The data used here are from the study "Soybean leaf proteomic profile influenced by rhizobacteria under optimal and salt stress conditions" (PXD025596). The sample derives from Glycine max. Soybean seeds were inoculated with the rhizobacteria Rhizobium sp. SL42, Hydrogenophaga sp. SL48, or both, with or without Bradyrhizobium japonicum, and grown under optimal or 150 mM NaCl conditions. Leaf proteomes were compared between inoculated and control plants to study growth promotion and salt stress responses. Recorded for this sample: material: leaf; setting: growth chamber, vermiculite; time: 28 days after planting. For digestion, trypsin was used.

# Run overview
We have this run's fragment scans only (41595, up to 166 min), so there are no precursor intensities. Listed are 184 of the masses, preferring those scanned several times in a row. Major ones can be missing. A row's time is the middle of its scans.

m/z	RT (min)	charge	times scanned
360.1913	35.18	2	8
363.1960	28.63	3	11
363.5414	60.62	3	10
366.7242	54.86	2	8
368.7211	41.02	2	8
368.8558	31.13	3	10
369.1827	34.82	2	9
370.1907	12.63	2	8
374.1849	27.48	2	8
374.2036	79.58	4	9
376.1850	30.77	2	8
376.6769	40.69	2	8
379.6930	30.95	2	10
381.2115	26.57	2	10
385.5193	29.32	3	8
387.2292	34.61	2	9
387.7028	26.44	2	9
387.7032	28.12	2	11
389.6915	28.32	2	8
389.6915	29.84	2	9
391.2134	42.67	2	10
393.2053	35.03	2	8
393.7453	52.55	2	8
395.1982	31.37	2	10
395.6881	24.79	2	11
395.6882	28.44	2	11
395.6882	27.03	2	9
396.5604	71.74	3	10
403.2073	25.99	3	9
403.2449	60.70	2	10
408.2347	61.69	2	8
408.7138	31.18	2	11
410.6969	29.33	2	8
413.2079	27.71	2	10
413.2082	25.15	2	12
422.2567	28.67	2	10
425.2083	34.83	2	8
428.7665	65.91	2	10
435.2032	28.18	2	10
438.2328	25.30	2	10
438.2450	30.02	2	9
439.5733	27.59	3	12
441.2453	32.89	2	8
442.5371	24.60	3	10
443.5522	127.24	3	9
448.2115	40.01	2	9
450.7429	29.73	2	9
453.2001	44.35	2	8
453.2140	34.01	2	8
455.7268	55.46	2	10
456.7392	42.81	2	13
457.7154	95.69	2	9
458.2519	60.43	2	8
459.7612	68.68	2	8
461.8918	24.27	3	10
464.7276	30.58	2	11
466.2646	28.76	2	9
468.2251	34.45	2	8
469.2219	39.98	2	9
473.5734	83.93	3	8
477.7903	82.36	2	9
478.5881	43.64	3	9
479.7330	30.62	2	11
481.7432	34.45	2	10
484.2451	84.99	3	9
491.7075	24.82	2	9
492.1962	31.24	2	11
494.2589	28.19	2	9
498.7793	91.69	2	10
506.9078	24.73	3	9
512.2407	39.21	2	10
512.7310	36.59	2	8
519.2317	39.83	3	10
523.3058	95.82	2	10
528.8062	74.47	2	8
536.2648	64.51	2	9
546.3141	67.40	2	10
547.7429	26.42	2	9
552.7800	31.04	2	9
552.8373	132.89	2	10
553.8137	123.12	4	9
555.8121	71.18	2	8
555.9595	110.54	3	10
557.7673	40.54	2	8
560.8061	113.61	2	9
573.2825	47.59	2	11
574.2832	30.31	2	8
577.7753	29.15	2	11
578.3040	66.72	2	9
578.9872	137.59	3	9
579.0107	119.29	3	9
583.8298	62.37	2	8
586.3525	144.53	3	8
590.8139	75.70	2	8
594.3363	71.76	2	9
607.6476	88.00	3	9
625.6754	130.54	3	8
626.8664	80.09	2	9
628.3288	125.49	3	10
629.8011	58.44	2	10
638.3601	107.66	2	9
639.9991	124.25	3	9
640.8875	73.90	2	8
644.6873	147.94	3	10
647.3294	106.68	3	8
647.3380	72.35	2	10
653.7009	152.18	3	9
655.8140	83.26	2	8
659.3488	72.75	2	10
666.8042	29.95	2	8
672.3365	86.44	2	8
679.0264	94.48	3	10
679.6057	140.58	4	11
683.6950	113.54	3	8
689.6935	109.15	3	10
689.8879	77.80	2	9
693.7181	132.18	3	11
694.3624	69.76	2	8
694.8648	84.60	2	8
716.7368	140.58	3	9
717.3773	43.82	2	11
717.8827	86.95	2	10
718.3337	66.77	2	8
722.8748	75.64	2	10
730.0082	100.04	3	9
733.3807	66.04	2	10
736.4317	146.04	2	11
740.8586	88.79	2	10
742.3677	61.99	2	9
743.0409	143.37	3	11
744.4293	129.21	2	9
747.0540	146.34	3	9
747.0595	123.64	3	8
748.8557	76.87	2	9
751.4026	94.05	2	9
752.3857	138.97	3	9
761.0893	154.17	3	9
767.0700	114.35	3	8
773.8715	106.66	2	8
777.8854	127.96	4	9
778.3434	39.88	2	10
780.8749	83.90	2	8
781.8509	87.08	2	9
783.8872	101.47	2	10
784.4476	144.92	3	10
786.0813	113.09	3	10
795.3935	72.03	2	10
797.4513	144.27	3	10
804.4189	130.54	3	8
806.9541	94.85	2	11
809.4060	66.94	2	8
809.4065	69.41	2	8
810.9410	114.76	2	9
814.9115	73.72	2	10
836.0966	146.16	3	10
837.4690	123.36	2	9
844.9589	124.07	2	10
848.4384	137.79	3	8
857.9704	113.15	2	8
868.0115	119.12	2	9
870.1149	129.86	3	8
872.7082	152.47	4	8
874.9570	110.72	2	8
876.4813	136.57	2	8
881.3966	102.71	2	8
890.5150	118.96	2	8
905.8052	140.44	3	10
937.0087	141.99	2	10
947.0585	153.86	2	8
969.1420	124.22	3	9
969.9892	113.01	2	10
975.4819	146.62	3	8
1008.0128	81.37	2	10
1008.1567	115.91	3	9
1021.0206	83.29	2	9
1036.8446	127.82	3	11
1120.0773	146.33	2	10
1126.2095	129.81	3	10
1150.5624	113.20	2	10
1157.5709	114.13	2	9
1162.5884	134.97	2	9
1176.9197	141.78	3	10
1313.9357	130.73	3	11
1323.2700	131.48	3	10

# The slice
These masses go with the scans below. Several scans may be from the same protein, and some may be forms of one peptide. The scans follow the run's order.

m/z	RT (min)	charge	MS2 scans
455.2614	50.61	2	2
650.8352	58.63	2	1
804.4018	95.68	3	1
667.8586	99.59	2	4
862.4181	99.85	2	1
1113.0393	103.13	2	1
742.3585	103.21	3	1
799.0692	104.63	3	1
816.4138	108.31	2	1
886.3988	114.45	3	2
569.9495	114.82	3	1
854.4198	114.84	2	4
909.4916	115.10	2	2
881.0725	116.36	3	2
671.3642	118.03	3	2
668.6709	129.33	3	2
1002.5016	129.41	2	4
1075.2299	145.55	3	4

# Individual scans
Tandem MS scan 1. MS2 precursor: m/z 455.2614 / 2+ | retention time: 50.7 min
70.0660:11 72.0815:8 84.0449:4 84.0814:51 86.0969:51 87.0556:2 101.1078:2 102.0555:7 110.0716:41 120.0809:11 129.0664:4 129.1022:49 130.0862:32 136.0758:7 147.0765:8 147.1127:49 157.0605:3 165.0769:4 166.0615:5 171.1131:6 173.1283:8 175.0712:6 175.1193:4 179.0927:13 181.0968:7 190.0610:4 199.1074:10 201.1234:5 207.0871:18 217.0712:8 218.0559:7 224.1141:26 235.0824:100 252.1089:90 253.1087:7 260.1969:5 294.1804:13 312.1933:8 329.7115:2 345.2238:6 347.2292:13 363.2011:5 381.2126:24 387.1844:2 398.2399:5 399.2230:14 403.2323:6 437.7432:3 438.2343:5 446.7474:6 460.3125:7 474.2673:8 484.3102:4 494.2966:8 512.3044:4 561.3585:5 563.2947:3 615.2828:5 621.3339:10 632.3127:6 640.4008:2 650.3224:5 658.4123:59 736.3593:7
Fragment ions: 147.1127 [y1]; 260.1969 [y2]; 347.2292 [y3]; 460.3125 [y4]; 561.3585 [y5]; 658.4123 [y6]; 329.7115 [y6²⁺]; 398.2399 [y7²⁺]; 252.1089 [b2]; 563.2947 [b5]; 650.3224 [b6]; 129.1022 [y1-H2O]; 130.0862 [y1-NH3]; 640.4008 [y6-H2O]; 235.0824 [b2-NH3]; 632.3127 [b6-H2O]; 87.0556 [a1]; 224.1141 [a2]; 446.7474 [p-NH3²⁺]; 171.1131 [internal PT-CO]; 173.1283 [internal LS-CO]; 181.0968 [internal PT-H2O]; 199.1074 [internal PT]; 201.1234 [internal LS]; 294.1804 [internal PTL-H2O]; 312.1933 [internal PTL]; 399.2230 [internal PTLS]; 512.3044 [internal PTLSI]; 70.0660 [immonium P]; 84.0814 [immonium K-NH3]; 86.0969 [immonium L/I]; 101.1078 [immonium K]; 110.0716 [immonium H]
Assignment: NHPTLSIK (secure, 99%)
Protein: glutamate synthase (ferredoxin) (LOC548016, I1N8S9)

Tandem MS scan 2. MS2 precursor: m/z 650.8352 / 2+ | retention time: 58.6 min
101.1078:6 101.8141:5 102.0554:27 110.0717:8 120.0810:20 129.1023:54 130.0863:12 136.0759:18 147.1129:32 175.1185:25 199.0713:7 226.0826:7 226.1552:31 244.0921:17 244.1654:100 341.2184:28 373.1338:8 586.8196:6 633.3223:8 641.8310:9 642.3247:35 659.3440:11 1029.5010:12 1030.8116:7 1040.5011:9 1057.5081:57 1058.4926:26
Fragment ions: 147.1129 [y1]; 244.1654 [y2]; 659.3440 [y6]; 244.0921 [b2]; 373.1338 [b3]; 642.3247 [b5]; 1057.5081 [b9]; 129.1023 [y1-H2O]; 130.0863 [y1-NH3]; 226.1552 [y2-H2O]; 226.0826 [b2-H2O]; 102.0554 [a1]; 641.8310 [p-H2O²⁺]; 101.1078 [immonium K]; 120.0810 [immonium F]
Assignment: ENEIRPFGNPK (secure, 99%)
Protein: glutamate synthase (ferredoxin) (LOC548016, I1N8S9)

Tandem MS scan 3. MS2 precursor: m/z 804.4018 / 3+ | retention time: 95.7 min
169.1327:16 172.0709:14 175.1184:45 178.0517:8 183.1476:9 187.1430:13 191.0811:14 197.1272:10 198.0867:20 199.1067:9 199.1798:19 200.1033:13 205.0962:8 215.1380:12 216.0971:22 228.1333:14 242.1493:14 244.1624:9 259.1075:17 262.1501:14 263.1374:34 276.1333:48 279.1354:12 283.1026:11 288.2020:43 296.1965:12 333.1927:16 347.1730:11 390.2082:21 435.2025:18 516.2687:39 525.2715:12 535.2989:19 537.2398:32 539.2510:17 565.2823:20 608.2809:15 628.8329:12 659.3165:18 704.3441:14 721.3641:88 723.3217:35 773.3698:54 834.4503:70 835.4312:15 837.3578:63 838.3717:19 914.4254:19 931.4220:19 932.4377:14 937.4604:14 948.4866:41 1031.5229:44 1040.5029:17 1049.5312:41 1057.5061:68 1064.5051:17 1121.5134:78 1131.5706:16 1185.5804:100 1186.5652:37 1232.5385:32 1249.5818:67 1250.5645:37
Fragment ions: 175.1184 [y1]; 262.1501 [y2]; 390.2082 [y3]; 537.2398 [y4]; 723.3217 [y5]; 837.3578 [y6]; 1064.5051 [y8]; 1121.5134 [y9]; 1249.5818 [y10]; 535.2989 [b5]; 721.3641 [b7]; 834.4503 [b8]; 948.4866 [b9]; 1049.5312 [b10]; 525.2715 [b10²⁺]; 773.3698 [y6-CH4SO]; 932.4377 [y7-H2O]; 1232.5385 [y10-NH3]; 704.3441 [b7-NH3]; 1031.5229 [b10-H2O]; 516.2687 [b10-H2O²⁺]; 199.1798 [a2]; 172.0709 [internal NG]; 187.1430 [internal TI-CO]; 197.1272 [internal TI-H2O]; 198.0867 [internal NT-H2O]; 215.1380 [internal TI]; 216.0971 [internal NT]; 228.1333 [internal IN]; 242.1493 [internal IQ]
Assignment: LLGHNGEINTIQGNLNWM[+15.9949]QSR (secure, 99%)
Protein: glutamate synthase (ferredoxin) (LOC548016, I1N8S9)

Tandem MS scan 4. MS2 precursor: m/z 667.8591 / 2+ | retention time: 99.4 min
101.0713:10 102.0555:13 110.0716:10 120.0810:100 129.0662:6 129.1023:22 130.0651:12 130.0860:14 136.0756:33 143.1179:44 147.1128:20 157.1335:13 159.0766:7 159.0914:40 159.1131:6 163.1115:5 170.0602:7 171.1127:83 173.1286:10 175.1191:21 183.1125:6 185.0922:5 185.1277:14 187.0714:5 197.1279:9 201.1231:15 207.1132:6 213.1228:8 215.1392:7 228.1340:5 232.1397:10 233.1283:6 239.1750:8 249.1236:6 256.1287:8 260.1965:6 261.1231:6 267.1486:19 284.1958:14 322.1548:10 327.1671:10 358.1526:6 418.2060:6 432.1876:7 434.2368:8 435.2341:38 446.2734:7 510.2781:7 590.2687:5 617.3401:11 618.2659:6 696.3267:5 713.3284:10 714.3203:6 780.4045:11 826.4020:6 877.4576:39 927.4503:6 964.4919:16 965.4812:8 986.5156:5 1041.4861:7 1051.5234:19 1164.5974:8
Fragment ions: 147.1128 [y1]; 260.1965 [y2]; 446.2734 [y3]; 617.3401 [y5]; 780.4045 [y6]; 877.4576 [y7]; 964.4919 [y8]; 1051.5234 [y9]; 1164.5974 [y10]; 171.1127 [b2]; 284.1958 [b3]; 129.1023 [y1-H2O]; 130.0860 [y1-NH3]; 143.1179 [a2]; 157.1335 [internal AL-CO]; 173.1286 [internal LS-CO]; 183.1125 [internal LS-H2O]; 185.0922 [internal SP]; 185.1277 [internal AL]; 201.1231 [internal LS]; 233.1283 [internal PY-CO]; 261.1231 [internal PY]; 358.1526 [internal GNW]; 432.1876 [internal PYGN]; 618.2659 [internal PYGNW]; 136.0756 [immonium Y]; 159.0914 [immonium W]
Assignment: VALSSPYGNWIK (secure, 99%)
Protein: glutamate synthase (ferredoxin) (LOC548016, I1N8S9)

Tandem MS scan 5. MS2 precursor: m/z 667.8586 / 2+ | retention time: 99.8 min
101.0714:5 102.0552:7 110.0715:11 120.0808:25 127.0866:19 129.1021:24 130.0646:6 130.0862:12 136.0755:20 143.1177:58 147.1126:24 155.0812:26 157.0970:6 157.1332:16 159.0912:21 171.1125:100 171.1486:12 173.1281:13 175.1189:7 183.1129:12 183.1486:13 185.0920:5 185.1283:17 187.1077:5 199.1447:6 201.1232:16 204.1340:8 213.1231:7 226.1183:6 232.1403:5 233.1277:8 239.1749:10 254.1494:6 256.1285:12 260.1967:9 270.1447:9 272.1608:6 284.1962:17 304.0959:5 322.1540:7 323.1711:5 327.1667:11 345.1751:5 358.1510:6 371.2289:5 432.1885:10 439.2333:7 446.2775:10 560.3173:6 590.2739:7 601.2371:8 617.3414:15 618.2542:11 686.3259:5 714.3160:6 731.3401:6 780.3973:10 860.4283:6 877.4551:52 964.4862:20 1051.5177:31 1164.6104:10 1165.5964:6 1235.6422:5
Same precursor as scan 4 and at about the same time. Shared peaks include scan 4's y2, y3, y5, y6, y7, y8, y9 and y10.
Fragment ions: 147.1126 [y1]; 260.1967 [y2]; 446.2775 [y3]; 560.3173 [y4]; 617.3414 [y5]; 780.3973 [y6]; 877.4551 [y7]; 439.2333 [y7²⁺]; 964.4862 [y8]; 1051.5177 [y9]; 1164.6104 [y10]; 1235.6422 [y11]; 171.1125 [b2]; 284.1962 [b3]; 371.2289 [b4]; 129.1021 [y1-H2O]; 130.0862 [y1-NH3]; 860.4283 [y7-NH3]; 143.1177 [a2]; 157.0970 [internal SP-CO]; 157.1332 [internal AL-CO]; 173.1281 [internal LS-CO]; 183.1129 [internal LS-H2O]; 185.0920 [internal SP]; 185.1283 [internal AL]; 201.1232 [internal LS]; 254.1494 [internal ALS-H2O]; 272.1608 [internal ALS]; 358.1510 [internal GNW]; 432.1885 [internal PYGN]; 136.0755 [immonium Y]; 159.0912 [immonium W]
Assignment: VALSSPYGNWIK (secure, 99%)
Protein: glutamate synthase (ferredoxin) (LOC548016, I1N8S9)

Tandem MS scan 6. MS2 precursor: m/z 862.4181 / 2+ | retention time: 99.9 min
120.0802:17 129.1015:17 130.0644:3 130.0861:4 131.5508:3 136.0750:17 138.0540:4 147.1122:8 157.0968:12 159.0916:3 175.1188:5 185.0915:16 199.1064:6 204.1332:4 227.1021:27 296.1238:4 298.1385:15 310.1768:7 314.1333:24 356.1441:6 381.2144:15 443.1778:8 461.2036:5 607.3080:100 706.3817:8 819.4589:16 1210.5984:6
Fragment ions: 147.1122 [y1]; 310.1768 [y2]; 381.2144 [y3]; 607.3080 [y5]; 706.3817 [y6]; 819.4589 [y7]; 1210.5984 [y10]; 185.0915 [b2]; 314.1333 [b3]; 443.1778 [b4]; 129.1015 [y1-H2O]; 130.0861 [y1-NH3]; 296.1238 [b3-H2O]; 157.0968 [a2]; 199.1064 [internal PE-CO]; 227.1021 [internal PE]; 298.1385 [internal PEA]; 356.1441 [internal PEE]; 461.2036 [internal PEAY]; 136.0750 [immonium Y]
Assignment: SPEEAM[+15.9949]MILVPEAYK (uncertain, 55%) / SPEEAMM[+15.9949]ILVPEAYK (uncertain, 40%)
Localization is not certain.
Protein: glutamate synthase (ferredoxin) (LOC548016, I1N8S9)

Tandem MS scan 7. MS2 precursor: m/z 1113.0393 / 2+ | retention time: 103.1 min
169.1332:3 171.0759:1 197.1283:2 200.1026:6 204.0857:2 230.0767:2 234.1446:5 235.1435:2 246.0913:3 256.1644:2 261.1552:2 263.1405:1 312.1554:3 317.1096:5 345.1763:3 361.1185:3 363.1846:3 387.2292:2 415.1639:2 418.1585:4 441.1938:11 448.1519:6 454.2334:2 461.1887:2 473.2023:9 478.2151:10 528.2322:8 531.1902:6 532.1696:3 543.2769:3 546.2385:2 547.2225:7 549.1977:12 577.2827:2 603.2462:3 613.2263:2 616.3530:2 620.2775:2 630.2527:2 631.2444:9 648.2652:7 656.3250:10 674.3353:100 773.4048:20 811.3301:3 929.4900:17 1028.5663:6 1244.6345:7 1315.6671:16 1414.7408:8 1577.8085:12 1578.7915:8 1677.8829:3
Fragment ions: 234.1446 [y2]; 363.1846 [y3]; 478.2151 [y4]; 577.2827 [y5]; 674.3353 [y6]; 773.4048 [y7]; 929.4900 [y9]; 1028.5663 [y10]; 1244.6345 [y12]; 1315.6671 [y13]; 1414.7408 [y14]; 1577.8085 [y15]; 418.1585 [b4]; 549.1977 [b5]; 648.2652 [b6]; 811.3301 [b7]; 345.1763 [y3-H2O]; 461.1887 [y4-NH3]; 656.3250 [y6-H2O]; 171.0759 [b2-H2O]; 531.1902 [b5-H2O]; 532.1696 [b5-NH3]; 630.2527 [b6-H2O]; 631.2444 [b6-NH3]; 169.1332 [internal VP-CO]; 197.1283 [internal VP]; 230.0767 [internal DN]; 235.1435 [internal VY-CO]; 246.0913 [internal NM]; 256.1644 [internal VGV]; 263.1405 [internal VY]; 312.1554 [internal PVD]; 317.1096 [internal SDN]; 361.1185 [internal DNM]; 448.1519 [internal SDNM]; 528.2322 [internal PVDES]
Assignment: TSDNMVYVASEVGVVPVDESK (secure, 99%)
Protein: glutamate synthase (ferredoxin) (LOC548016, I1N8S9)

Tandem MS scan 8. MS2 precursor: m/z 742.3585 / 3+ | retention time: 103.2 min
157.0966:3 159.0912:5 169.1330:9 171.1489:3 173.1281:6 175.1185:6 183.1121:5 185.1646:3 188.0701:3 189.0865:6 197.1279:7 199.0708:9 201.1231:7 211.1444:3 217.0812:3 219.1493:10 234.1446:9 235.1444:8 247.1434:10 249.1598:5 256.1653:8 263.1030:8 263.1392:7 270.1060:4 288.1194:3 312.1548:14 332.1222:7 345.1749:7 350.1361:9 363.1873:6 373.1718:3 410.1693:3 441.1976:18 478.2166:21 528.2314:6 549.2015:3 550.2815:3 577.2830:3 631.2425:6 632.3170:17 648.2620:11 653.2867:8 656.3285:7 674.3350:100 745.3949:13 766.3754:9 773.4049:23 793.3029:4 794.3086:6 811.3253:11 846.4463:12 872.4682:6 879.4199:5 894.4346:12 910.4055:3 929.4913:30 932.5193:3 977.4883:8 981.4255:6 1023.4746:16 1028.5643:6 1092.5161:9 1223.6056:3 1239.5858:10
The same neutral mass as scan 7, at another charge and at about the same time. Shared peaks include scan 7's y2, y3, y4, y5, y6, y7, y9 and y10.
Fragment ions: 234.1446 [y2]; 363.1873 [y3]; 478.2166 [y4]; 577.2830 [y5]; 674.3350 [y6]; 773.4049 [y7]; 872.4682 [y8]; 929.4913 [y9]; 1028.5643 [y10]; 189.0865 [b2]; 549.2015 [b5]; 648.2620 [b6]; 811.3253 [b7]; 910.4055 [b8]; 981.4255 [b9]; 345.1749 [y3-H2O]; 656.3285 [y6-H2O]; 631.2425 [b6-NH3]; 794.3086 [b7-NH3]; 157.0966 [internal VG]; 169.1330 [internal VP-CO]; 197.1279 [internal VP]; 199.0708 [internal SE-H2O]; 217.0812 [internal SE]; 235.1444 [internal VY-CO]; 256.1653 [internal VGV]; 263.1392 [internal VY]; 270.1060 [internal ASE-H2O]; 288.1194 [internal ASE]; 312.1548 [internal PVD]; 373.1718 [internal SEVG]; 441.1976 [internal PVDE]; 528.2314 [internal PVDES]
Assignment: TSDNMVYVASEVGVVPVDESK (secure, 99%)
Protein: glutamate synthase (ferredoxin) (LOC548016, I1N8S9)

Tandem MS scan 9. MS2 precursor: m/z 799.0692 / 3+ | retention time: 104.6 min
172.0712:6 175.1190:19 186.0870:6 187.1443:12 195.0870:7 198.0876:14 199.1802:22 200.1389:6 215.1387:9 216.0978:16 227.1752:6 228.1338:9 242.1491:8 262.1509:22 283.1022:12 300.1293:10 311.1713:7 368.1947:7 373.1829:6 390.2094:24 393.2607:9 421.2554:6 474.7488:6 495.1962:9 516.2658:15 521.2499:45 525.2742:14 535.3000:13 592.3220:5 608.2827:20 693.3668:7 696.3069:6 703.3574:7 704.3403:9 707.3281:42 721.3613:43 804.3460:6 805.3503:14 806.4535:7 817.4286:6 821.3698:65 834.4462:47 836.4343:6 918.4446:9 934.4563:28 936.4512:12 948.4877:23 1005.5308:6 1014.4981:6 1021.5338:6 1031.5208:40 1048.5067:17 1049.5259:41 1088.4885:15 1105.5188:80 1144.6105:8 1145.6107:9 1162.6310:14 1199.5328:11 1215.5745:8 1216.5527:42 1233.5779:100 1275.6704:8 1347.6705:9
Against scan 3, this peptide measures about 16.00 Da lighter. Recurring here: that scan's b5, b7, b8, b9, b10²⁺, y1, y2 and y3. Shifted by that mass: that scan's y4 to 521.2499, y5 to 707.3281, y6 to 821.3698, y8 to 1048.5067, y9 to 1105.5188.
Fragment ions: 175.1190 [y1]; 262.1509 [y2]; 390.2094 [y3]; 521.2499 [y4]; 707.3281 [y5]; 821.3698 [y6]; 934.4563 [y7]; 1048.5067 [y8]; 1105.5188 [y9]; 1233.5779 [y10]; 227.1752 [b2]; 421.2554 [b4]; 535.3000 [b5]; 592.3220 [b6]; 721.3613 [b7]; 834.4462 [b8]; 948.4877 [b9]; 474.7488 [b9²⁺]; 525.2742 [b10²⁺]; 1162.6310 [b11]; 373.1829 [y3-NH3]; 804.3460 [y6-NH3]; 1088.4885 [y9-NH3]; 1215.5745 [y10-H2O]; 1216.5527 [y10-NH3]; 608.2827 [y10-H2O²⁺]; 703.3574 [b7-H2O]; 704.3403 [b7-NH3]; 1031.5208 [b10-H2O]; 516.2658 [b10-H2O²⁺]; 1144.6105 [b11-H2O]; 199.1802 [a2]; 393.2607 [a4]; 693.3668 [a7]; 806.4535 [a8]; 172.0712 [internal NG]; 186.0870 [internal QG]; 187.1443 [internal TI-CO]; 195.0870 [internal GH]; 198.0876 [internal NT-H2O]; 200.1389 [internal IN-CO]; 215.1387 [internal TI]; 216.0978 [internal NT]; 228.1338 [internal IN]; 242.1491 [internal IQ]; 300.1293 [internal QGN]; 1145.6107 [b11-H2O isotope]
Assignment: LLGHNGEINTIQGNLNWMQSR (secure, 99%)
Protein: glutamate synthase (ferredoxin) (LOC548016, I1N8S9)

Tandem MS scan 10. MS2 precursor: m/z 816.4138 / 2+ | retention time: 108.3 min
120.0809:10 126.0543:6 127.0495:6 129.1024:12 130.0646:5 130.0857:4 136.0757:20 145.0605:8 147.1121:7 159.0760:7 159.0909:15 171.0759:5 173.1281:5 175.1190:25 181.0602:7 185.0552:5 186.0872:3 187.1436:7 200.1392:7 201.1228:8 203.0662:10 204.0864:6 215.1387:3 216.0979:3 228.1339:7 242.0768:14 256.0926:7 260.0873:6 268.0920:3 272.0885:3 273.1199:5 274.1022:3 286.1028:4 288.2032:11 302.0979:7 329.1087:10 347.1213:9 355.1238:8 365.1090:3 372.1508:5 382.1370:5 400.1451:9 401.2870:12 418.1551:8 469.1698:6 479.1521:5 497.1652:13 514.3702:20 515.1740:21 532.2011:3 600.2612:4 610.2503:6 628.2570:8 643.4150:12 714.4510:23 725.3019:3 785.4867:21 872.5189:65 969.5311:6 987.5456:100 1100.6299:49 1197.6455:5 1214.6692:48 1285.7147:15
Fragment ions: 175.1190 [y1]; 288.2032 [y2]; 401.2870 [y3]; 514.3702 [y4]; 643.4150 [y5]; 714.4510 [y6]; 785.4867 [y7]; 872.5189 [y8]; 987.5456 [y9]; 1100.6299 [y10]; 1214.6692 [y11]; 1285.7147 [y12]; 145.0605 [b2]; 260.0873 [b3]; 347.1213 [b4]; 418.1551 [b5]; 532.2011 [b6]; 969.5311 [y9-H2O]; 1197.6455 [y11-NH3]; 127.0495 [b2-H2O]; 242.0768 [b3-H2O]; 329.1087 [b4-H2O]; 400.1451 [b5-H2O]; 515.1740 [b6-NH3]; 628.2570 [b7-NH3]; 159.0760 [internal SA]; 185.0552 [internal SD-H2O]; 186.0872 [internal AN]; 200.1392 [internal NL-CO]; 203.0662 [internal SD]; 228.1339 [internal NL]; 256.0926 [internal DSA-H2O]; 273.1199 [internal SAN]; 274.1022 [internal DSA]
Assignment: GSDSANLDSAAELLIR (secure, 99%)
Protein: glutamate synthase (ferredoxin) (LOC548016, I1N8S9)

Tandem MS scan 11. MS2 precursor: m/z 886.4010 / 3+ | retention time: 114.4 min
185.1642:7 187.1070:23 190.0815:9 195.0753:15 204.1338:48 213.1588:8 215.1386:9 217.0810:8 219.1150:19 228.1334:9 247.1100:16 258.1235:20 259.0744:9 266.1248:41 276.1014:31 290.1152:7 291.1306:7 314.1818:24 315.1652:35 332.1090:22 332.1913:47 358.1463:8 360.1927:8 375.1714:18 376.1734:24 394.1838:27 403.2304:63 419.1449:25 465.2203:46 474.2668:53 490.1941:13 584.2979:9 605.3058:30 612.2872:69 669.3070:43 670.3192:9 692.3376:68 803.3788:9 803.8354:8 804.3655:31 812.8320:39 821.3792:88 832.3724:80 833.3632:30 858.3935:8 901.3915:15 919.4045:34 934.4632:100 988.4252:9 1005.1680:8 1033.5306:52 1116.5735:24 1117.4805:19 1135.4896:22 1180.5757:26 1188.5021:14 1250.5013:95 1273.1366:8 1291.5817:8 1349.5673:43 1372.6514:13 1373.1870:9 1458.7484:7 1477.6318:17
Fragment ions: 204.1338 [y2]; 332.1913 [y3]; 403.2304 [y4]; 474.2668 [y5]; 605.3058 [y6]; 692.3376 [y7]; 821.3792 [y8]; 934.4632 [y9]; 1033.5306 [y10]; 1180.5757 [y11]; 266.1248 [b2]; 394.1838 [b3]; 465.2203 [b4]; 612.2872 [b5]; 669.3070 [b6]; 832.3724 [b7]; 919.4045 [b8]; 1135.4896 [b10]; 1250.5013 [b11]; 1349.5673 [b12]; 1477.6318 [b13]; 812.8320 [b14²⁺]; 187.1070 [y2-NH3]; 314.1818 [y3-H2O]; 315.1652 [y3-NH3]; 803.3788 [y8-H2O]; 1116.5735 [y11-CH4SO]; 1291.5817 [y12-NH3]; 376.1734 [b3-H2O]; 901.3915 [b8-H2O]; 988.4252 [b9-H2O]; 1117.4805 [b10-H2O]; 803.8354 [b14-H2O²⁺]; 185.1642 [internal VI-CO]; 213.1588 [internal VI]; 217.0810 [internal SE]; 219.1150 [internal M[+15.9949]V-CO]; 228.1334 [internal VQ]; 247.1100 [internal M[+15.9949]V]; 276.1014 [internal QM[+15.9949]]; 290.1152 [internal SMA]; 332.1090 [internal SED]; 360.1927 [internal M[+15.9949]VI]; 375.1714 [internal VQM[+15.9949]]; 490.1941 [internal DVQM[+15.9949]]
Assignment: HQQAFGYSSEDVQM[+15.9949]VIESMAAQGK (secure, 99%)
Protein: glutamate synthase (ferredoxin) (LOC548016, I1N8S9)

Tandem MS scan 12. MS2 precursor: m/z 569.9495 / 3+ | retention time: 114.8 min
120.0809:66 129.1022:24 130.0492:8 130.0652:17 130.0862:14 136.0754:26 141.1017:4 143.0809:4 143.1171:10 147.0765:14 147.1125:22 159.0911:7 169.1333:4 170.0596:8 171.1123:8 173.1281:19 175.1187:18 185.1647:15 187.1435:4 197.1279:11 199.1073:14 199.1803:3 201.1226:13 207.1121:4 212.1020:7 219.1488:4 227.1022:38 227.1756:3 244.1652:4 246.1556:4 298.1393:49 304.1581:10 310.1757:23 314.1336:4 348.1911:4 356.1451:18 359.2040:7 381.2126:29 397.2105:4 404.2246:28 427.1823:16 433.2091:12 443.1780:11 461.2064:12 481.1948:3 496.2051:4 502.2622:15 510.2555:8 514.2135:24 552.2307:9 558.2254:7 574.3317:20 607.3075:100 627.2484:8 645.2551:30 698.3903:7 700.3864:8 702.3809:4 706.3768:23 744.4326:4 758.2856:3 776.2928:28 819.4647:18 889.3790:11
Fragment ions: 147.1125 [y1]; 310.1757 [y2]; 381.2126 [y3]; 510.2555 [y4]; 607.3075 [y5]; 304.1581 [y5²⁺]; 706.3768 [y6]; 819.4647 [y7]; 314.1336 [b3]; 443.1780 [b4]; 514.2135 [b5]; 645.2551 [b6]; 776.2928 [b7]; 889.3790 [b8]; 129.1022 [y1-H2O]; 130.0862 [y1-NH3]; 147.0765 [y2-NH3²⁺]; 496.2051 [b5-H2O]; 627.2484 [b6-H2O]; 758.2856 [b7-H2O]; 169.1333 [internal VP-CO]; 197.1279 [internal VP]; 199.1073 [internal PE-CO]; 199.1803 [internal IL-CO]; 227.1022 [internal PE]; 227.1756 [internal IL]; 298.1393 [internal PEA]; 356.1451 [internal PEE]; 397.2105 [internal VPEA]; 427.1823 [internal PEEA]; 558.2254 [internal PEEAM]; 136.0754 [immonium Y]
Assignment: SPEEAMMILVPEAYK (secure, 99%)
Protein: glutamate synthase (ferredoxin) (LOC548016, I1N8S9)

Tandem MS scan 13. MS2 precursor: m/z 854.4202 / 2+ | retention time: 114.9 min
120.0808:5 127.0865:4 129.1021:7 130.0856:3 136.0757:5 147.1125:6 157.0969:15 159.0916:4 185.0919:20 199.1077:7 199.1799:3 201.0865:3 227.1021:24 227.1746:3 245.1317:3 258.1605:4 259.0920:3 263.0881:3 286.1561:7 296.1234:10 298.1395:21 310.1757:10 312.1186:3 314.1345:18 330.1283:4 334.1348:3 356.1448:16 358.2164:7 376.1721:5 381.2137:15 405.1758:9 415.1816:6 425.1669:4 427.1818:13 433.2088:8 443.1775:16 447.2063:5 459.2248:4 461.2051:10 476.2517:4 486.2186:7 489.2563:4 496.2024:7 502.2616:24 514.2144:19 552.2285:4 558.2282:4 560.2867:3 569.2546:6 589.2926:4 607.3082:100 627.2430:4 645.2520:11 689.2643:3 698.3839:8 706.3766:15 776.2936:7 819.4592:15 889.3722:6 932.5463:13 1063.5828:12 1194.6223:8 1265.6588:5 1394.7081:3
The same neutral mass as scan 12, in a different charge state and at about the same time. The peaks in common include that scan's b7, b8, y1, y2, y3, y5, y6 and y7.
Fragment ions: 147.1125 [y1]; 310.1757 [y2]; 381.2137 [y3]; 607.3082 [y5]; 706.3766 [y6]; 819.4592 [y7]; 932.5463 [y8]; 1063.5828 [y9]; 1194.6223 [y10]; 1265.6588 [y11]; 1394.7081 [y12]; 185.0919 [b2]; 314.1345 [b3]; 443.1775 [b4]; 514.2144 [b5]; 645.2520 [b6]; 776.2936 [b7]; 889.3722 [b8]; 129.1021 [y1-H2O]; 130.0856 [y1-NH3]; 589.2926 [y5-H2O]; 296.1234 [b3-H2O]; 425.1669 [b4-H2O]; 496.2024 [b5-H2O]; 627.2430 [b6-H2O]; 157.0969 [a2]; 415.1816 [a4]; 486.2186 [a5]; 199.1077 [internal PE-CO]; 199.1799 [internal IL-CO]; 201.0865 [internal EA]; 227.1021 [internal PE]; 227.1746 [internal IL]; 245.1317 [internal MI]; 259.0920 [internal EE]; 263.0881 [internal MM]; 298.1395 [internal PEA]; 312.1186 [internal EEA-H2O]; 330.1283 [internal EEA]; 356.1448 [internal PEE]; 358.2164 [internal MIL]; 376.1721 [internal MMI]; 427.1818 [internal PEEA]; 447.2063 [internal AMMI]; 461.2051 [internal PEAY]; 489.2563 [internal MMIL]; 689.2643 [internal PEEAMM]; 136.0757 [immonium Y]
Assignment: SPEEAMMILVPEAYK (secure, 99%)
Protein: glutamate synthase (ferredoxin) (LOC548016, I1N8S9)

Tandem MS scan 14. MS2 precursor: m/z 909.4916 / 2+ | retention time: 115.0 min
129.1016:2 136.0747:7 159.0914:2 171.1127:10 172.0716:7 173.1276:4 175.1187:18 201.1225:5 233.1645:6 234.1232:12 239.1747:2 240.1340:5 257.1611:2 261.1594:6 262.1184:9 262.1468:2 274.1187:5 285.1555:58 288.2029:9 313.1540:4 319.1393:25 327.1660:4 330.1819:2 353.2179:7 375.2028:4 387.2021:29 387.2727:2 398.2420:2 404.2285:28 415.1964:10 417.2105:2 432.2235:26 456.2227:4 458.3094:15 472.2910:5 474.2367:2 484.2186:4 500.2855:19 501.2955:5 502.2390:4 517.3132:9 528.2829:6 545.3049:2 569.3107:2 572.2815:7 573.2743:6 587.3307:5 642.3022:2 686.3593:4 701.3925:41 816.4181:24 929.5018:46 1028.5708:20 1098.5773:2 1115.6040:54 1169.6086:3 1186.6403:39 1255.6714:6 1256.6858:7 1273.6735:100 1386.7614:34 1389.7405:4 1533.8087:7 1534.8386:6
Fragment ions: 175.1187 [y1]; 288.2029 [y2]; 387.2727 [y3]; 458.3094 [y4]; 701.3925 [y6]; 816.4181 [y7]; 929.5018 [y8]; 1028.5708 [y9]; 1115.6040 [y10]; 1186.6403 [y11]; 1273.6735 [y12]; 1386.7614 [y13]; 171.1127 [b2]; 285.1555 [b3]; 432.2235 [b4]; 545.3049 [b5]; 1098.5773 [y10-NH3]; 1169.6086 [y11-NH3]; 1255.6714 [y12-H2O]; 415.1964 [b4-NH3]; 528.2829 [b5-NH3]; 257.1611 [a3]; 404.2285 [a4]; 517.3132 [a5]; 172.0716 [internal GN]; 173.1276 [internal LS-CO]; 201.1225 [internal LS]; 233.1645 [internal FL-CO]; 234.1232 [internal NF-CO]; 261.1594 [internal FL]; 262.1184 [internal NF]; 319.1393 [internal GNF]; 375.2028 [internal NFL]; 1256.6858 [y12-H2O isotope]
Assignment: LGNFLSASVLDNEAVLR (secure, 99%)
Protein: glutamate synthase (ferredoxin) (LOC548016, I1N8S9)

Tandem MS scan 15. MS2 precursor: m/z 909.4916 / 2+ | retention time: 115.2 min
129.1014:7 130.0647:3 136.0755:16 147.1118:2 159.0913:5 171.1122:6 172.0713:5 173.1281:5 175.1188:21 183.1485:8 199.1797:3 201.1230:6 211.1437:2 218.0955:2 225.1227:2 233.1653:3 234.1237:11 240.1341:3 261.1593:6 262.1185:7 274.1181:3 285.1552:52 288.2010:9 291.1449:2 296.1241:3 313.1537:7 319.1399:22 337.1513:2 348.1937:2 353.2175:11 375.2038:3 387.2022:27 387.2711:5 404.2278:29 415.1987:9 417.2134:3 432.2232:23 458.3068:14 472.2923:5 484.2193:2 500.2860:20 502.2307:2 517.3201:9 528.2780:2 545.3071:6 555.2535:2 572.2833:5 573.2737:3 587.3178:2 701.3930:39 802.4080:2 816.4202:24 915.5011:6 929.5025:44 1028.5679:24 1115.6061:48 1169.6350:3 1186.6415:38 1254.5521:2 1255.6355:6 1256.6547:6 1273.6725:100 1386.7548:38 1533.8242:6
The same precursor as scan 14 and at about the same time. The peaks in common include scan 14's y6, y7, y8, y9, y10, y11, y12 and y13.
Fragment ions: 175.1188 [y1]; 288.2010 [y2]; 387.2711 [y3]; 458.3068 [y4]; 701.3930 [y6]; 816.4202 [y7]; 929.5025 [y8]; 1028.5679 [y9]; 1115.6061 [y10]; 1186.6415 [y11]; 1273.6725 [y12]; 1386.7548 [y13]; 1533.8242 [y14]; 171.1122 [b2]; 285.1552 [b3]; 432.2232 [b4]; 545.3071 [b5]; 1256.6547 [y12-NH3]; 415.1987 [b4-NH3]; 528.2780 [b5-NH3]; 404.2278 [a4]; 172.0713 [internal GN]; 173.1281 [internal LS-CO]; 201.1230 [internal LS]; 233.1653 [internal FL-CO]; 234.1237 [internal NF-CO]; 261.1593 [internal FL]; 262.1185 [internal NF]; 319.1399 [internal GNF]; 348.1937 [internal FLS]; 375.2038 [internal NFL]
Assignment: LGNFLSASVLDNEAVLR (secure, 99%)
Protein: glutamate synthase (ferredoxin) (LOC548016, I1N8S9)

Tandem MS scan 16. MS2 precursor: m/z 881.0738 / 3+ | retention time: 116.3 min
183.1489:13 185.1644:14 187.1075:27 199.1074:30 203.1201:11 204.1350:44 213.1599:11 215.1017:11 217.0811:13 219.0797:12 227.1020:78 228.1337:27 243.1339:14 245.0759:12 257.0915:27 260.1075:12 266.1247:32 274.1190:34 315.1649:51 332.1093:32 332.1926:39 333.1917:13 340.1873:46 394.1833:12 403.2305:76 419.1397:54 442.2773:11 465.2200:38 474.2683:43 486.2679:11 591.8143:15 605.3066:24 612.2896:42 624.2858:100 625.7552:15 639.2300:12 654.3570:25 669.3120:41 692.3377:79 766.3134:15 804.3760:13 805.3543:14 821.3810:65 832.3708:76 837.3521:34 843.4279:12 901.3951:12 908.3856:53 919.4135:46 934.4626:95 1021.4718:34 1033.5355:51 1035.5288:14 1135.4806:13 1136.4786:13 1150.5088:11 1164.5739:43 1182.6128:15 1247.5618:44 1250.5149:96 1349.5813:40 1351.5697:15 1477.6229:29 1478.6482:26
Against scan 11, the neutral mass is about 15.98 Da lighter. Shared peaks include that scan's y3, y4, y5, y6, y7, y8, y9 and y10. Moved by the same mass: scan 11's y11 to 1164.5739.
Fragment ions: 204.1350 [y2]; 332.1926 [y3]; 403.2305 [y4]; 474.2683 [y5]; 605.3066 [y6]; 692.3377 [y7]; 821.3810 [y8]; 934.4626 [y9]; 1033.5355 [y10]; 1164.5739 [y11]; 266.1247 [b2]; 394.1833 [b3]; 465.2200 [b4]; 612.2896 [b5]; 669.3120 [b6]; 832.3708 [b7]; 919.4135 [b8]; 1135.4806 [b10]; 1250.5149 [b11]; 625.7552 [b11²⁺]; 1349.5813 [b12]; 1477.6229 [b13]; 187.1075 [y2-NH3]; 315.1649 [y3-NH3]; 901.3951 [b8-H2O]; 804.3760 [a7]; 185.1644 [internal VI-CO]; 213.1599 [internal VI]; 215.1017 [internal DV]; 217.0811 [internal SE]; 219.0797 [internal SM]; 228.1337 [internal VQ]; 243.1339 [internal IE]; 245.0759 [internal ED]; 260.1075 [internal QM]; 332.1093 [internal SED]; 419.1397 [internal SSED]; 1136.4786 [b10 isotope]
Assignment: HQQAFGYSSEDVQMVIESMAAQGK (secure, 99%)
Protein: glutamate synthase (ferredoxin) (LOC548016, I1N8S9)

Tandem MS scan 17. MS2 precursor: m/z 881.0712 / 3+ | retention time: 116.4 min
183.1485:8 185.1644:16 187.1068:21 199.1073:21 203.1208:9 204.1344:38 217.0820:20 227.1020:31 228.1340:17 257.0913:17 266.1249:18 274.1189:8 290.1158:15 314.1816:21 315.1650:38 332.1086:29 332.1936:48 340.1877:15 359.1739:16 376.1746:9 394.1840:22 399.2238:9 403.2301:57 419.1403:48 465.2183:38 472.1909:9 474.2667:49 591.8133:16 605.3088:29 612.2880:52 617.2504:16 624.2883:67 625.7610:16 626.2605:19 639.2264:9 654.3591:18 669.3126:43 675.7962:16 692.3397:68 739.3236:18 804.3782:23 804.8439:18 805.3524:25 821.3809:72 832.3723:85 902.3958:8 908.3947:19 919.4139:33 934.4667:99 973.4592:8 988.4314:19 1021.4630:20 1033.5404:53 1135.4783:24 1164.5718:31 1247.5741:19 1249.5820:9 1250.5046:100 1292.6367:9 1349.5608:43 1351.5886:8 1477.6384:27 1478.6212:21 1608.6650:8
Same precursor as scan 16 and at about the same time. The peaks in common include that scan's y4, y5, y6, y7, y8, y9, y10 and y11.
Fragment ions: 204.1344 [y2]; 332.1936 [y3]; 403.2301 [y4]; 474.2667 [y5]; 605.3088 [y6]; 692.3397 [y7]; 821.3809 [y8]; 934.4667 [y9]; 1033.5404 [y10]; 1164.5718 [y11]; 1292.6367 [y12]; 266.1249 [b2]; 394.1840 [b3]; 465.2183 [b4]; 612.2880 [b5]; 669.3126 [b6]; 832.3723 [b7]; 919.4139 [b8]; 1135.4783 [b10]; 1250.5046 [b11]; 625.7610 [b11²⁺]; 1349.5608 [b12]; 1477.6384 [b13]; 739.3236 [b13²⁺]; 1608.6650 [b14]; 804.8439 [b14²⁺]; 187.1068 [y2-NH3]; 314.1816 [y3-H2O]; 315.1650 [y3-NH3]; 376.1746 [b3-H2O]; 988.4314 [b9-H2O]; 617.2504 [b11-NH3²⁺]; 804.3782 [a7]; 217.0820 [internal SE]; 228.1340 [internal VQ]; 290.1158 [internal SMA]; 332.1086 [internal SED]; 359.1739 [internal VQM]; 419.1403 [internal SSED]; 626.2605 [b11²⁺ isotope]; 805.3524 [b14²⁺ isotope]
Assignment: HQQAFGYSSEDVQMVIESMAAQGK (secure, 99%)
Protein: glutamate synthase (ferredoxin) (LOC548016, I1N8S9)

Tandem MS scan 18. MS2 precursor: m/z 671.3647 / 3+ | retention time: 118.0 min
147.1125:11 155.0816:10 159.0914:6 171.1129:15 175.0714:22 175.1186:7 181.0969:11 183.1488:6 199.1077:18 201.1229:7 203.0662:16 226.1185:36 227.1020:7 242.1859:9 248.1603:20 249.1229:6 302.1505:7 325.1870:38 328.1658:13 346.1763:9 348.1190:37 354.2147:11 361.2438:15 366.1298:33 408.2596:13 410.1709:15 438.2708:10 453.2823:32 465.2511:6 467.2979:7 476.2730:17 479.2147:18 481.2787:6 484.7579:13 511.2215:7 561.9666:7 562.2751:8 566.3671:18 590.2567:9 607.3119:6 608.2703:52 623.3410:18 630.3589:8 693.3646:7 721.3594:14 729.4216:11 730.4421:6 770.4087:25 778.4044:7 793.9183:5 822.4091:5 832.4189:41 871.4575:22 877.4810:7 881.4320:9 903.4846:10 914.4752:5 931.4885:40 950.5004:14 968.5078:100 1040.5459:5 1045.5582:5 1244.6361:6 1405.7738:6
Fragment ions: 147.1125 [y1]; 248.1603 [y2]; 361.2438 [y3]; 476.2730 [y4]; 623.3410 [y5]; 770.4087 [y6]; 871.4575 [y7]; 968.5078 [y8]; 484.7579 [y8²⁺]; 1405.7738 [y12]; 203.0662 [b2]; 366.1298 [b3]; 479.2147 [b4]; 607.3119 [b5]; 832.4189 [b7]; 931.4885 [b8]; 950.5004 [y8-H2O]; 348.1190 [b3-H2O]; 175.0714 [a2]; 171.1129 [internal PT-CO]; 181.0969 [internal PT-H2O]; 199.1077 [internal PT]; 226.1185 [internal PQ]; 242.1859 [internal LK]; 249.1229 [internal TF]; 325.1870 [internal PQV]; 328.1658 [internal PTF-H2O]; 346.1763 [internal PTF]; 354.2147 [internal KPQ]; 410.1709 [internal FFD]; 438.2708 [internal PQVL]; 453.2823 [internal KPQV]; 467.2979 [internal LKPQ]; 511.2215 [internal TFFD]; 608.2703 [internal PTFFD]; 721.3594 [internal PTFFDI]
Assignment: DSYLKPQVLPTFFDITK (secure, 99%)
Protein: glutamate synthase (ferredoxin) (LOC548016, I1N8S9)

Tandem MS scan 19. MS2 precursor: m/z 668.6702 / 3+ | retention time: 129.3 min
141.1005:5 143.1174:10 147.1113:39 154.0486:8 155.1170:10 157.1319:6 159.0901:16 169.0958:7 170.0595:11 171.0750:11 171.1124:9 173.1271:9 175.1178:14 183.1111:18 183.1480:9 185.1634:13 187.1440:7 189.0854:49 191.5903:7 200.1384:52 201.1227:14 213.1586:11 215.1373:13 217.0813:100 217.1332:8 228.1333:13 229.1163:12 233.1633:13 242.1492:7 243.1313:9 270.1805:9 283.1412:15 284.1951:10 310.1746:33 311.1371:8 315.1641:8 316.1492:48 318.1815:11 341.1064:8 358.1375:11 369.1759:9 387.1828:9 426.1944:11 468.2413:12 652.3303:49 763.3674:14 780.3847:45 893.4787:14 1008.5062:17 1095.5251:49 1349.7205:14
Fragment ions: 147.1113 [y1]; 310.1746 [y2]; 652.3303 [y5]; 780.3847 [y6]; 893.4787 [y7]; 1008.5062 [y8]; 1095.5251 [y9]; 217.0813 [b2]; 316.1492 [b3]; 763.3674 [y6-NH3]; 468.2413 [b5-H2O]; 189.0854 [a2]; 143.1174 [internal LG-CO]; 171.1124 [internal LG]; 185.1634 [internal VL-CO]; 201.1227 [internal EV-CO]; 213.1586 [internal VL]; 229.1163 [internal EV]; 242.1492 [internal LQ]; 270.1805 [internal VLG]; 283.1412 [internal FY-CO]; 284.1951 [internal LGL]; 311.1371 [internal FY]; 318.1815 [internal GLF]; 358.1375 [internal QND]
Assignment: SEVLGLFYSDLQNDLYK (secure, 99%)
Protein: glutamate synthase (ferredoxin) (LOC548016, I1N8S9)

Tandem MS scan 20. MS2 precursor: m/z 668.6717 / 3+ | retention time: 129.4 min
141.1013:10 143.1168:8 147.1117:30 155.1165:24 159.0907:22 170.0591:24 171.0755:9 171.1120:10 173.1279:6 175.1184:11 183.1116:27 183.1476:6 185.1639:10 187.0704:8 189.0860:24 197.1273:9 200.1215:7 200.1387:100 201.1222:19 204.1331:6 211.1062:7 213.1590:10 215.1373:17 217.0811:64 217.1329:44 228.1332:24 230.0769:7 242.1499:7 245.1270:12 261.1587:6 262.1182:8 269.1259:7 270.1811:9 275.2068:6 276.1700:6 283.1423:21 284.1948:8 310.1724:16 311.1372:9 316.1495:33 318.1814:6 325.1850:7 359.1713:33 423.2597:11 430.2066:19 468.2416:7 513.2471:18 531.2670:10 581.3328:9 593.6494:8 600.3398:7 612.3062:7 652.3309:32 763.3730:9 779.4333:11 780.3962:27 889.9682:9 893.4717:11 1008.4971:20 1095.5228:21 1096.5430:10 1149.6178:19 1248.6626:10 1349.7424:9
The same precursor as scan 19 and at about the same time. Shared peaks include that scan's b3, y1, y2, y5, y6, y7, y8 and y9.
Fragment ions: 147.1117 [y1]; 310.1724 [y2]; 423.2597 [y3]; 652.3309 [y5]; 780.3962 [y6]; 893.4717 [y7]; 1008.4971 [y8]; 1095.5228 [y9]; 217.0811 [b2]; 316.1495 [b3]; 763.3730 [y6-NH3]; 468.2416 [b5-H2O]; 581.3328 [b6-H2O]; 189.0860 [a2]; 270.1811 [internal VLG]; 284.1948 [internal LGL]; 318.1814 [internal GLF]
Assignment: SEVLGLFYSDLQNDLYK (secure, 99%)
Protein: glutamate synthase (ferredoxin) (LOC548016, I1N8S9)

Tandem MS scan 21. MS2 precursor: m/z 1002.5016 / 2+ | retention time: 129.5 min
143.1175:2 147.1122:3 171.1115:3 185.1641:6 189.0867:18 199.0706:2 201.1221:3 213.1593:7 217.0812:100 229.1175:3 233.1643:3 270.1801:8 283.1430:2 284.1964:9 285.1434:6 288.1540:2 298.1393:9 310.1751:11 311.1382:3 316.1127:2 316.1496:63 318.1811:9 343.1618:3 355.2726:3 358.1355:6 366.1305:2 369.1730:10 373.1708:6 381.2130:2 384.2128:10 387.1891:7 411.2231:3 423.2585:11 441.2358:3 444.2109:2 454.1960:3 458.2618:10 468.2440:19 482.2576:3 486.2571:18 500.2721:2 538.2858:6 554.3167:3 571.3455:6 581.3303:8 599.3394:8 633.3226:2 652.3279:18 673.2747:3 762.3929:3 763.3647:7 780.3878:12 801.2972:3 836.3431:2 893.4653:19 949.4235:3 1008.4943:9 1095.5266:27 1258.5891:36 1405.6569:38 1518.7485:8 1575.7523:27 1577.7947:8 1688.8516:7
Same neutral mass as scan 19, at another charge and at about the same time. Recurring here: scan 19's b3, y1, y2, y5, y6, y7, y8 and y9.
Fragment ions: 147.1122 [y1]; 310.1751 [y2]; 423.2585 [y3]; 538.2858 [y4]; 652.3279 [y5]; 780.3878 [y6]; 893.4653 [y7]; 1008.4943 [y8]; 1095.5266 [y9]; 1258.5891 [y10]; 1405.6569 [y11]; 1518.7485 [y12]; 1575.7523 [y13]; 1688.8516 [y14]; 217.0812 [b2]; 316.1496 [b3]; 486.2571 [b5]; 599.3394 [b6]; 763.3647 [y6-NH3]; 199.0706 [b2-H2O]; 298.1393 [b3-H2O]; 411.2231 [b4-H2O]; 468.2440 [b5-H2O]; 581.3303 [b6-H2O]; 189.0867 [a2]; 288.1540 [a3]; 458.2618 [a5]; 571.3455 [a6]; 143.1175 [internal LG-CO]; 171.1115 [internal LG]; 185.1641 [internal VL-CO]; 201.1221 [internal EV-CO]; 213.1593 [internal VL]; 229.1175 [internal EV]; 270.1801 [internal VLG]; 283.1430 [internal FY-CO]; 284.1964 [internal LGL]; 311.1382 [internal FY]; 318.1811 [internal GLF]; 343.1618 [internal NDL]; 358.1355 [internal QND]; 366.1305 [internal YSD]; 444.2109 [internal SDLQ]
Assignment: SEVLGLFYSDLQNDLYK (secure, 99%)
Protein: glutamate synthase (ferredoxin) (LOC548016, I1N8S9)

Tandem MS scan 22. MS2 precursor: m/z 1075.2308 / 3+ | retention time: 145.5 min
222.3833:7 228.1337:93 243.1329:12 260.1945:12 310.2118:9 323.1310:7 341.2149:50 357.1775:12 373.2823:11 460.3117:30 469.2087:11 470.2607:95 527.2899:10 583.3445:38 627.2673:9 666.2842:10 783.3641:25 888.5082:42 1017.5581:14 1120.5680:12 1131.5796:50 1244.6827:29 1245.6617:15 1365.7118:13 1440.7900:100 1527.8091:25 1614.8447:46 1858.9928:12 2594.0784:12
Fragment ions: 260.1945 [y2]; 373.2823 [y3]; 460.3117 [y4]; 888.5082 [y8]; 1017.5581 [y9]; 1131.5796 [y10]; 1244.6827 [y11]; 1440.7900 [y13]; 1527.8091 [y14]; 1614.8447 [y15]; 1858.9928 [y17]; 228.1337 [b2]; 341.2149 [b3]; 470.2607 [b4]; 583.3445 [b5]; 1365.7118 [b13]; 1120.5680 [b11-H2O]; 243.1329 [internal LE]; 310.2118 [internal PVL]; 357.1775 [internal LNE]
Assignment: NILEIGPENASQVMLSSPVLNEGELESLLK (secure, 99%)
Protein: glutamate synthase (ferredoxin) (LOC548016, I1N8S9)

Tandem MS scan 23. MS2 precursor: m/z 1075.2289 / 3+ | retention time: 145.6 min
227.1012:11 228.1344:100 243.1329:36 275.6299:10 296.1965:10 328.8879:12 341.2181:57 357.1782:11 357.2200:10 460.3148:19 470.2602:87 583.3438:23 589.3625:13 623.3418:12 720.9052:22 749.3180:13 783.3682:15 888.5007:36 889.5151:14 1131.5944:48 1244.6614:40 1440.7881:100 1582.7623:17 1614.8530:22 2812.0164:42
The same precursor as scan 22 and at about the same time. Shared peaks include scan 22's b4, b5, y4, y8, y10, y11, y13 and y15.
Fragment ions: 460.3148 [y4]; 589.3625 [y5]; 888.5007 [y8]; 1131.5944 [y10]; 1244.6614 [y11]; 1440.7881 [y13]; 720.9052 [y13²⁺]; 1614.8530 [y15]; 228.1344 [b2]; 341.2181 [b3]; 470.2602 [b4]; 583.3438 [b5]; 623.3418 [b6-NH3]; 227.1012 [internal PE]; 243.1329 [internal LE]; 357.1782 [internal LNE]
Assignment: NILEIGPENASQVMLSSPVLNEGELESLLK (probable, 90%)
Protein: glutamate synthase (ferredoxin) (LOC548016, I1N8S9)

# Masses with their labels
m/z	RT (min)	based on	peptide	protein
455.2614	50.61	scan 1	NHPTLSIK	glutamate synthase (ferredoxin) (I1N8S9)
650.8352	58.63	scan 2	ENEIRPFGNPK	glutamate synthase (ferredoxin) (I1N8S9)
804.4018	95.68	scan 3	LLGHNGEINTIQGNLNWM[+15.9949]QSR	glutamate synthase (ferredoxin) (I1N8S9)
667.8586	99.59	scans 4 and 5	VALSSPYGNWIK	glutamate synthase (ferredoxin) (I1N8S9)
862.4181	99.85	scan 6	SPEEAM[+15.9949]MILVPEAYK (site uncertain)	glutamate synthase (ferredoxin) (I1N8S9)
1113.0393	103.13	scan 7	TSDNMVYVASEVGVVPVDESK	glutamate synthase (ferredoxin) (I1N8S9)
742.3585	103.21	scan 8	TSDNMVYVASEVGVVPVDESK	glutamate synthase (ferredoxin) (I1N8S9)
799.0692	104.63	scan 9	LLGHNGEINTIQGNLNWMQSR	glutamate synthase (ferredoxin) (I1N8S9)
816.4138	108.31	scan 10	GSDSANLDSAAELLIR	glutamate synthase (ferredoxin) (I1N8S9)
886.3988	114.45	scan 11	HQQAFGYSSEDVQM[+15.9949]VIESMAAQGK	glutamate synthase (ferredoxin) (I1N8S9)
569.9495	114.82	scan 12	SPEEAMMILVPEAYK	glutamate synthase (ferredoxin) (I1N8S9)
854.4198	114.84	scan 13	SPEEAMMILVPEAYK	glutamate synthase (ferredoxin) (I1N8S9)
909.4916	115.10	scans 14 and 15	LGNFLSASVLDNEAVLR	glutamate synthase (ferredoxin) (I1N8S9)
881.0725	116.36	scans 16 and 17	HQQAFGYSSEDVQMVIESMAAQGK	glutamate synthase (ferredoxin) (I1N8S9)
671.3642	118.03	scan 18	DSYLKPQVLPTFFDITK	glutamate synthase (ferredoxin) (I1N8S9)
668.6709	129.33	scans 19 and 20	SEVLGLFYSDLQNDLYK	glutamate synthase (ferredoxin) (I1N8S9)
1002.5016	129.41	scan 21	SEVLGLFYSDLQNDLYK	glutamate synthase (ferredoxin) (I1N8S9)
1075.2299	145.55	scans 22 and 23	NILEIGPENASQVMLSSPVLNEGELESLLK	glutamate synthase (ferredoxin) (I1N8S9)

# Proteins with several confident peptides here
- Scans 1, 2, 3, 4, 5, 6, 7, 8, 9, 10, 11, 12, 13, 14, 15, 16, 17, 18, 19, 20, 21, 22 and 23: 12 peptides of glutamate synthase (ferredoxin) (LOC548016, I1N8S9). These scans cover residues 292-308, 334-354, 367-393, 397-419, 468-488, 520-531, 539-579 and 637-683 of its 1581 residues.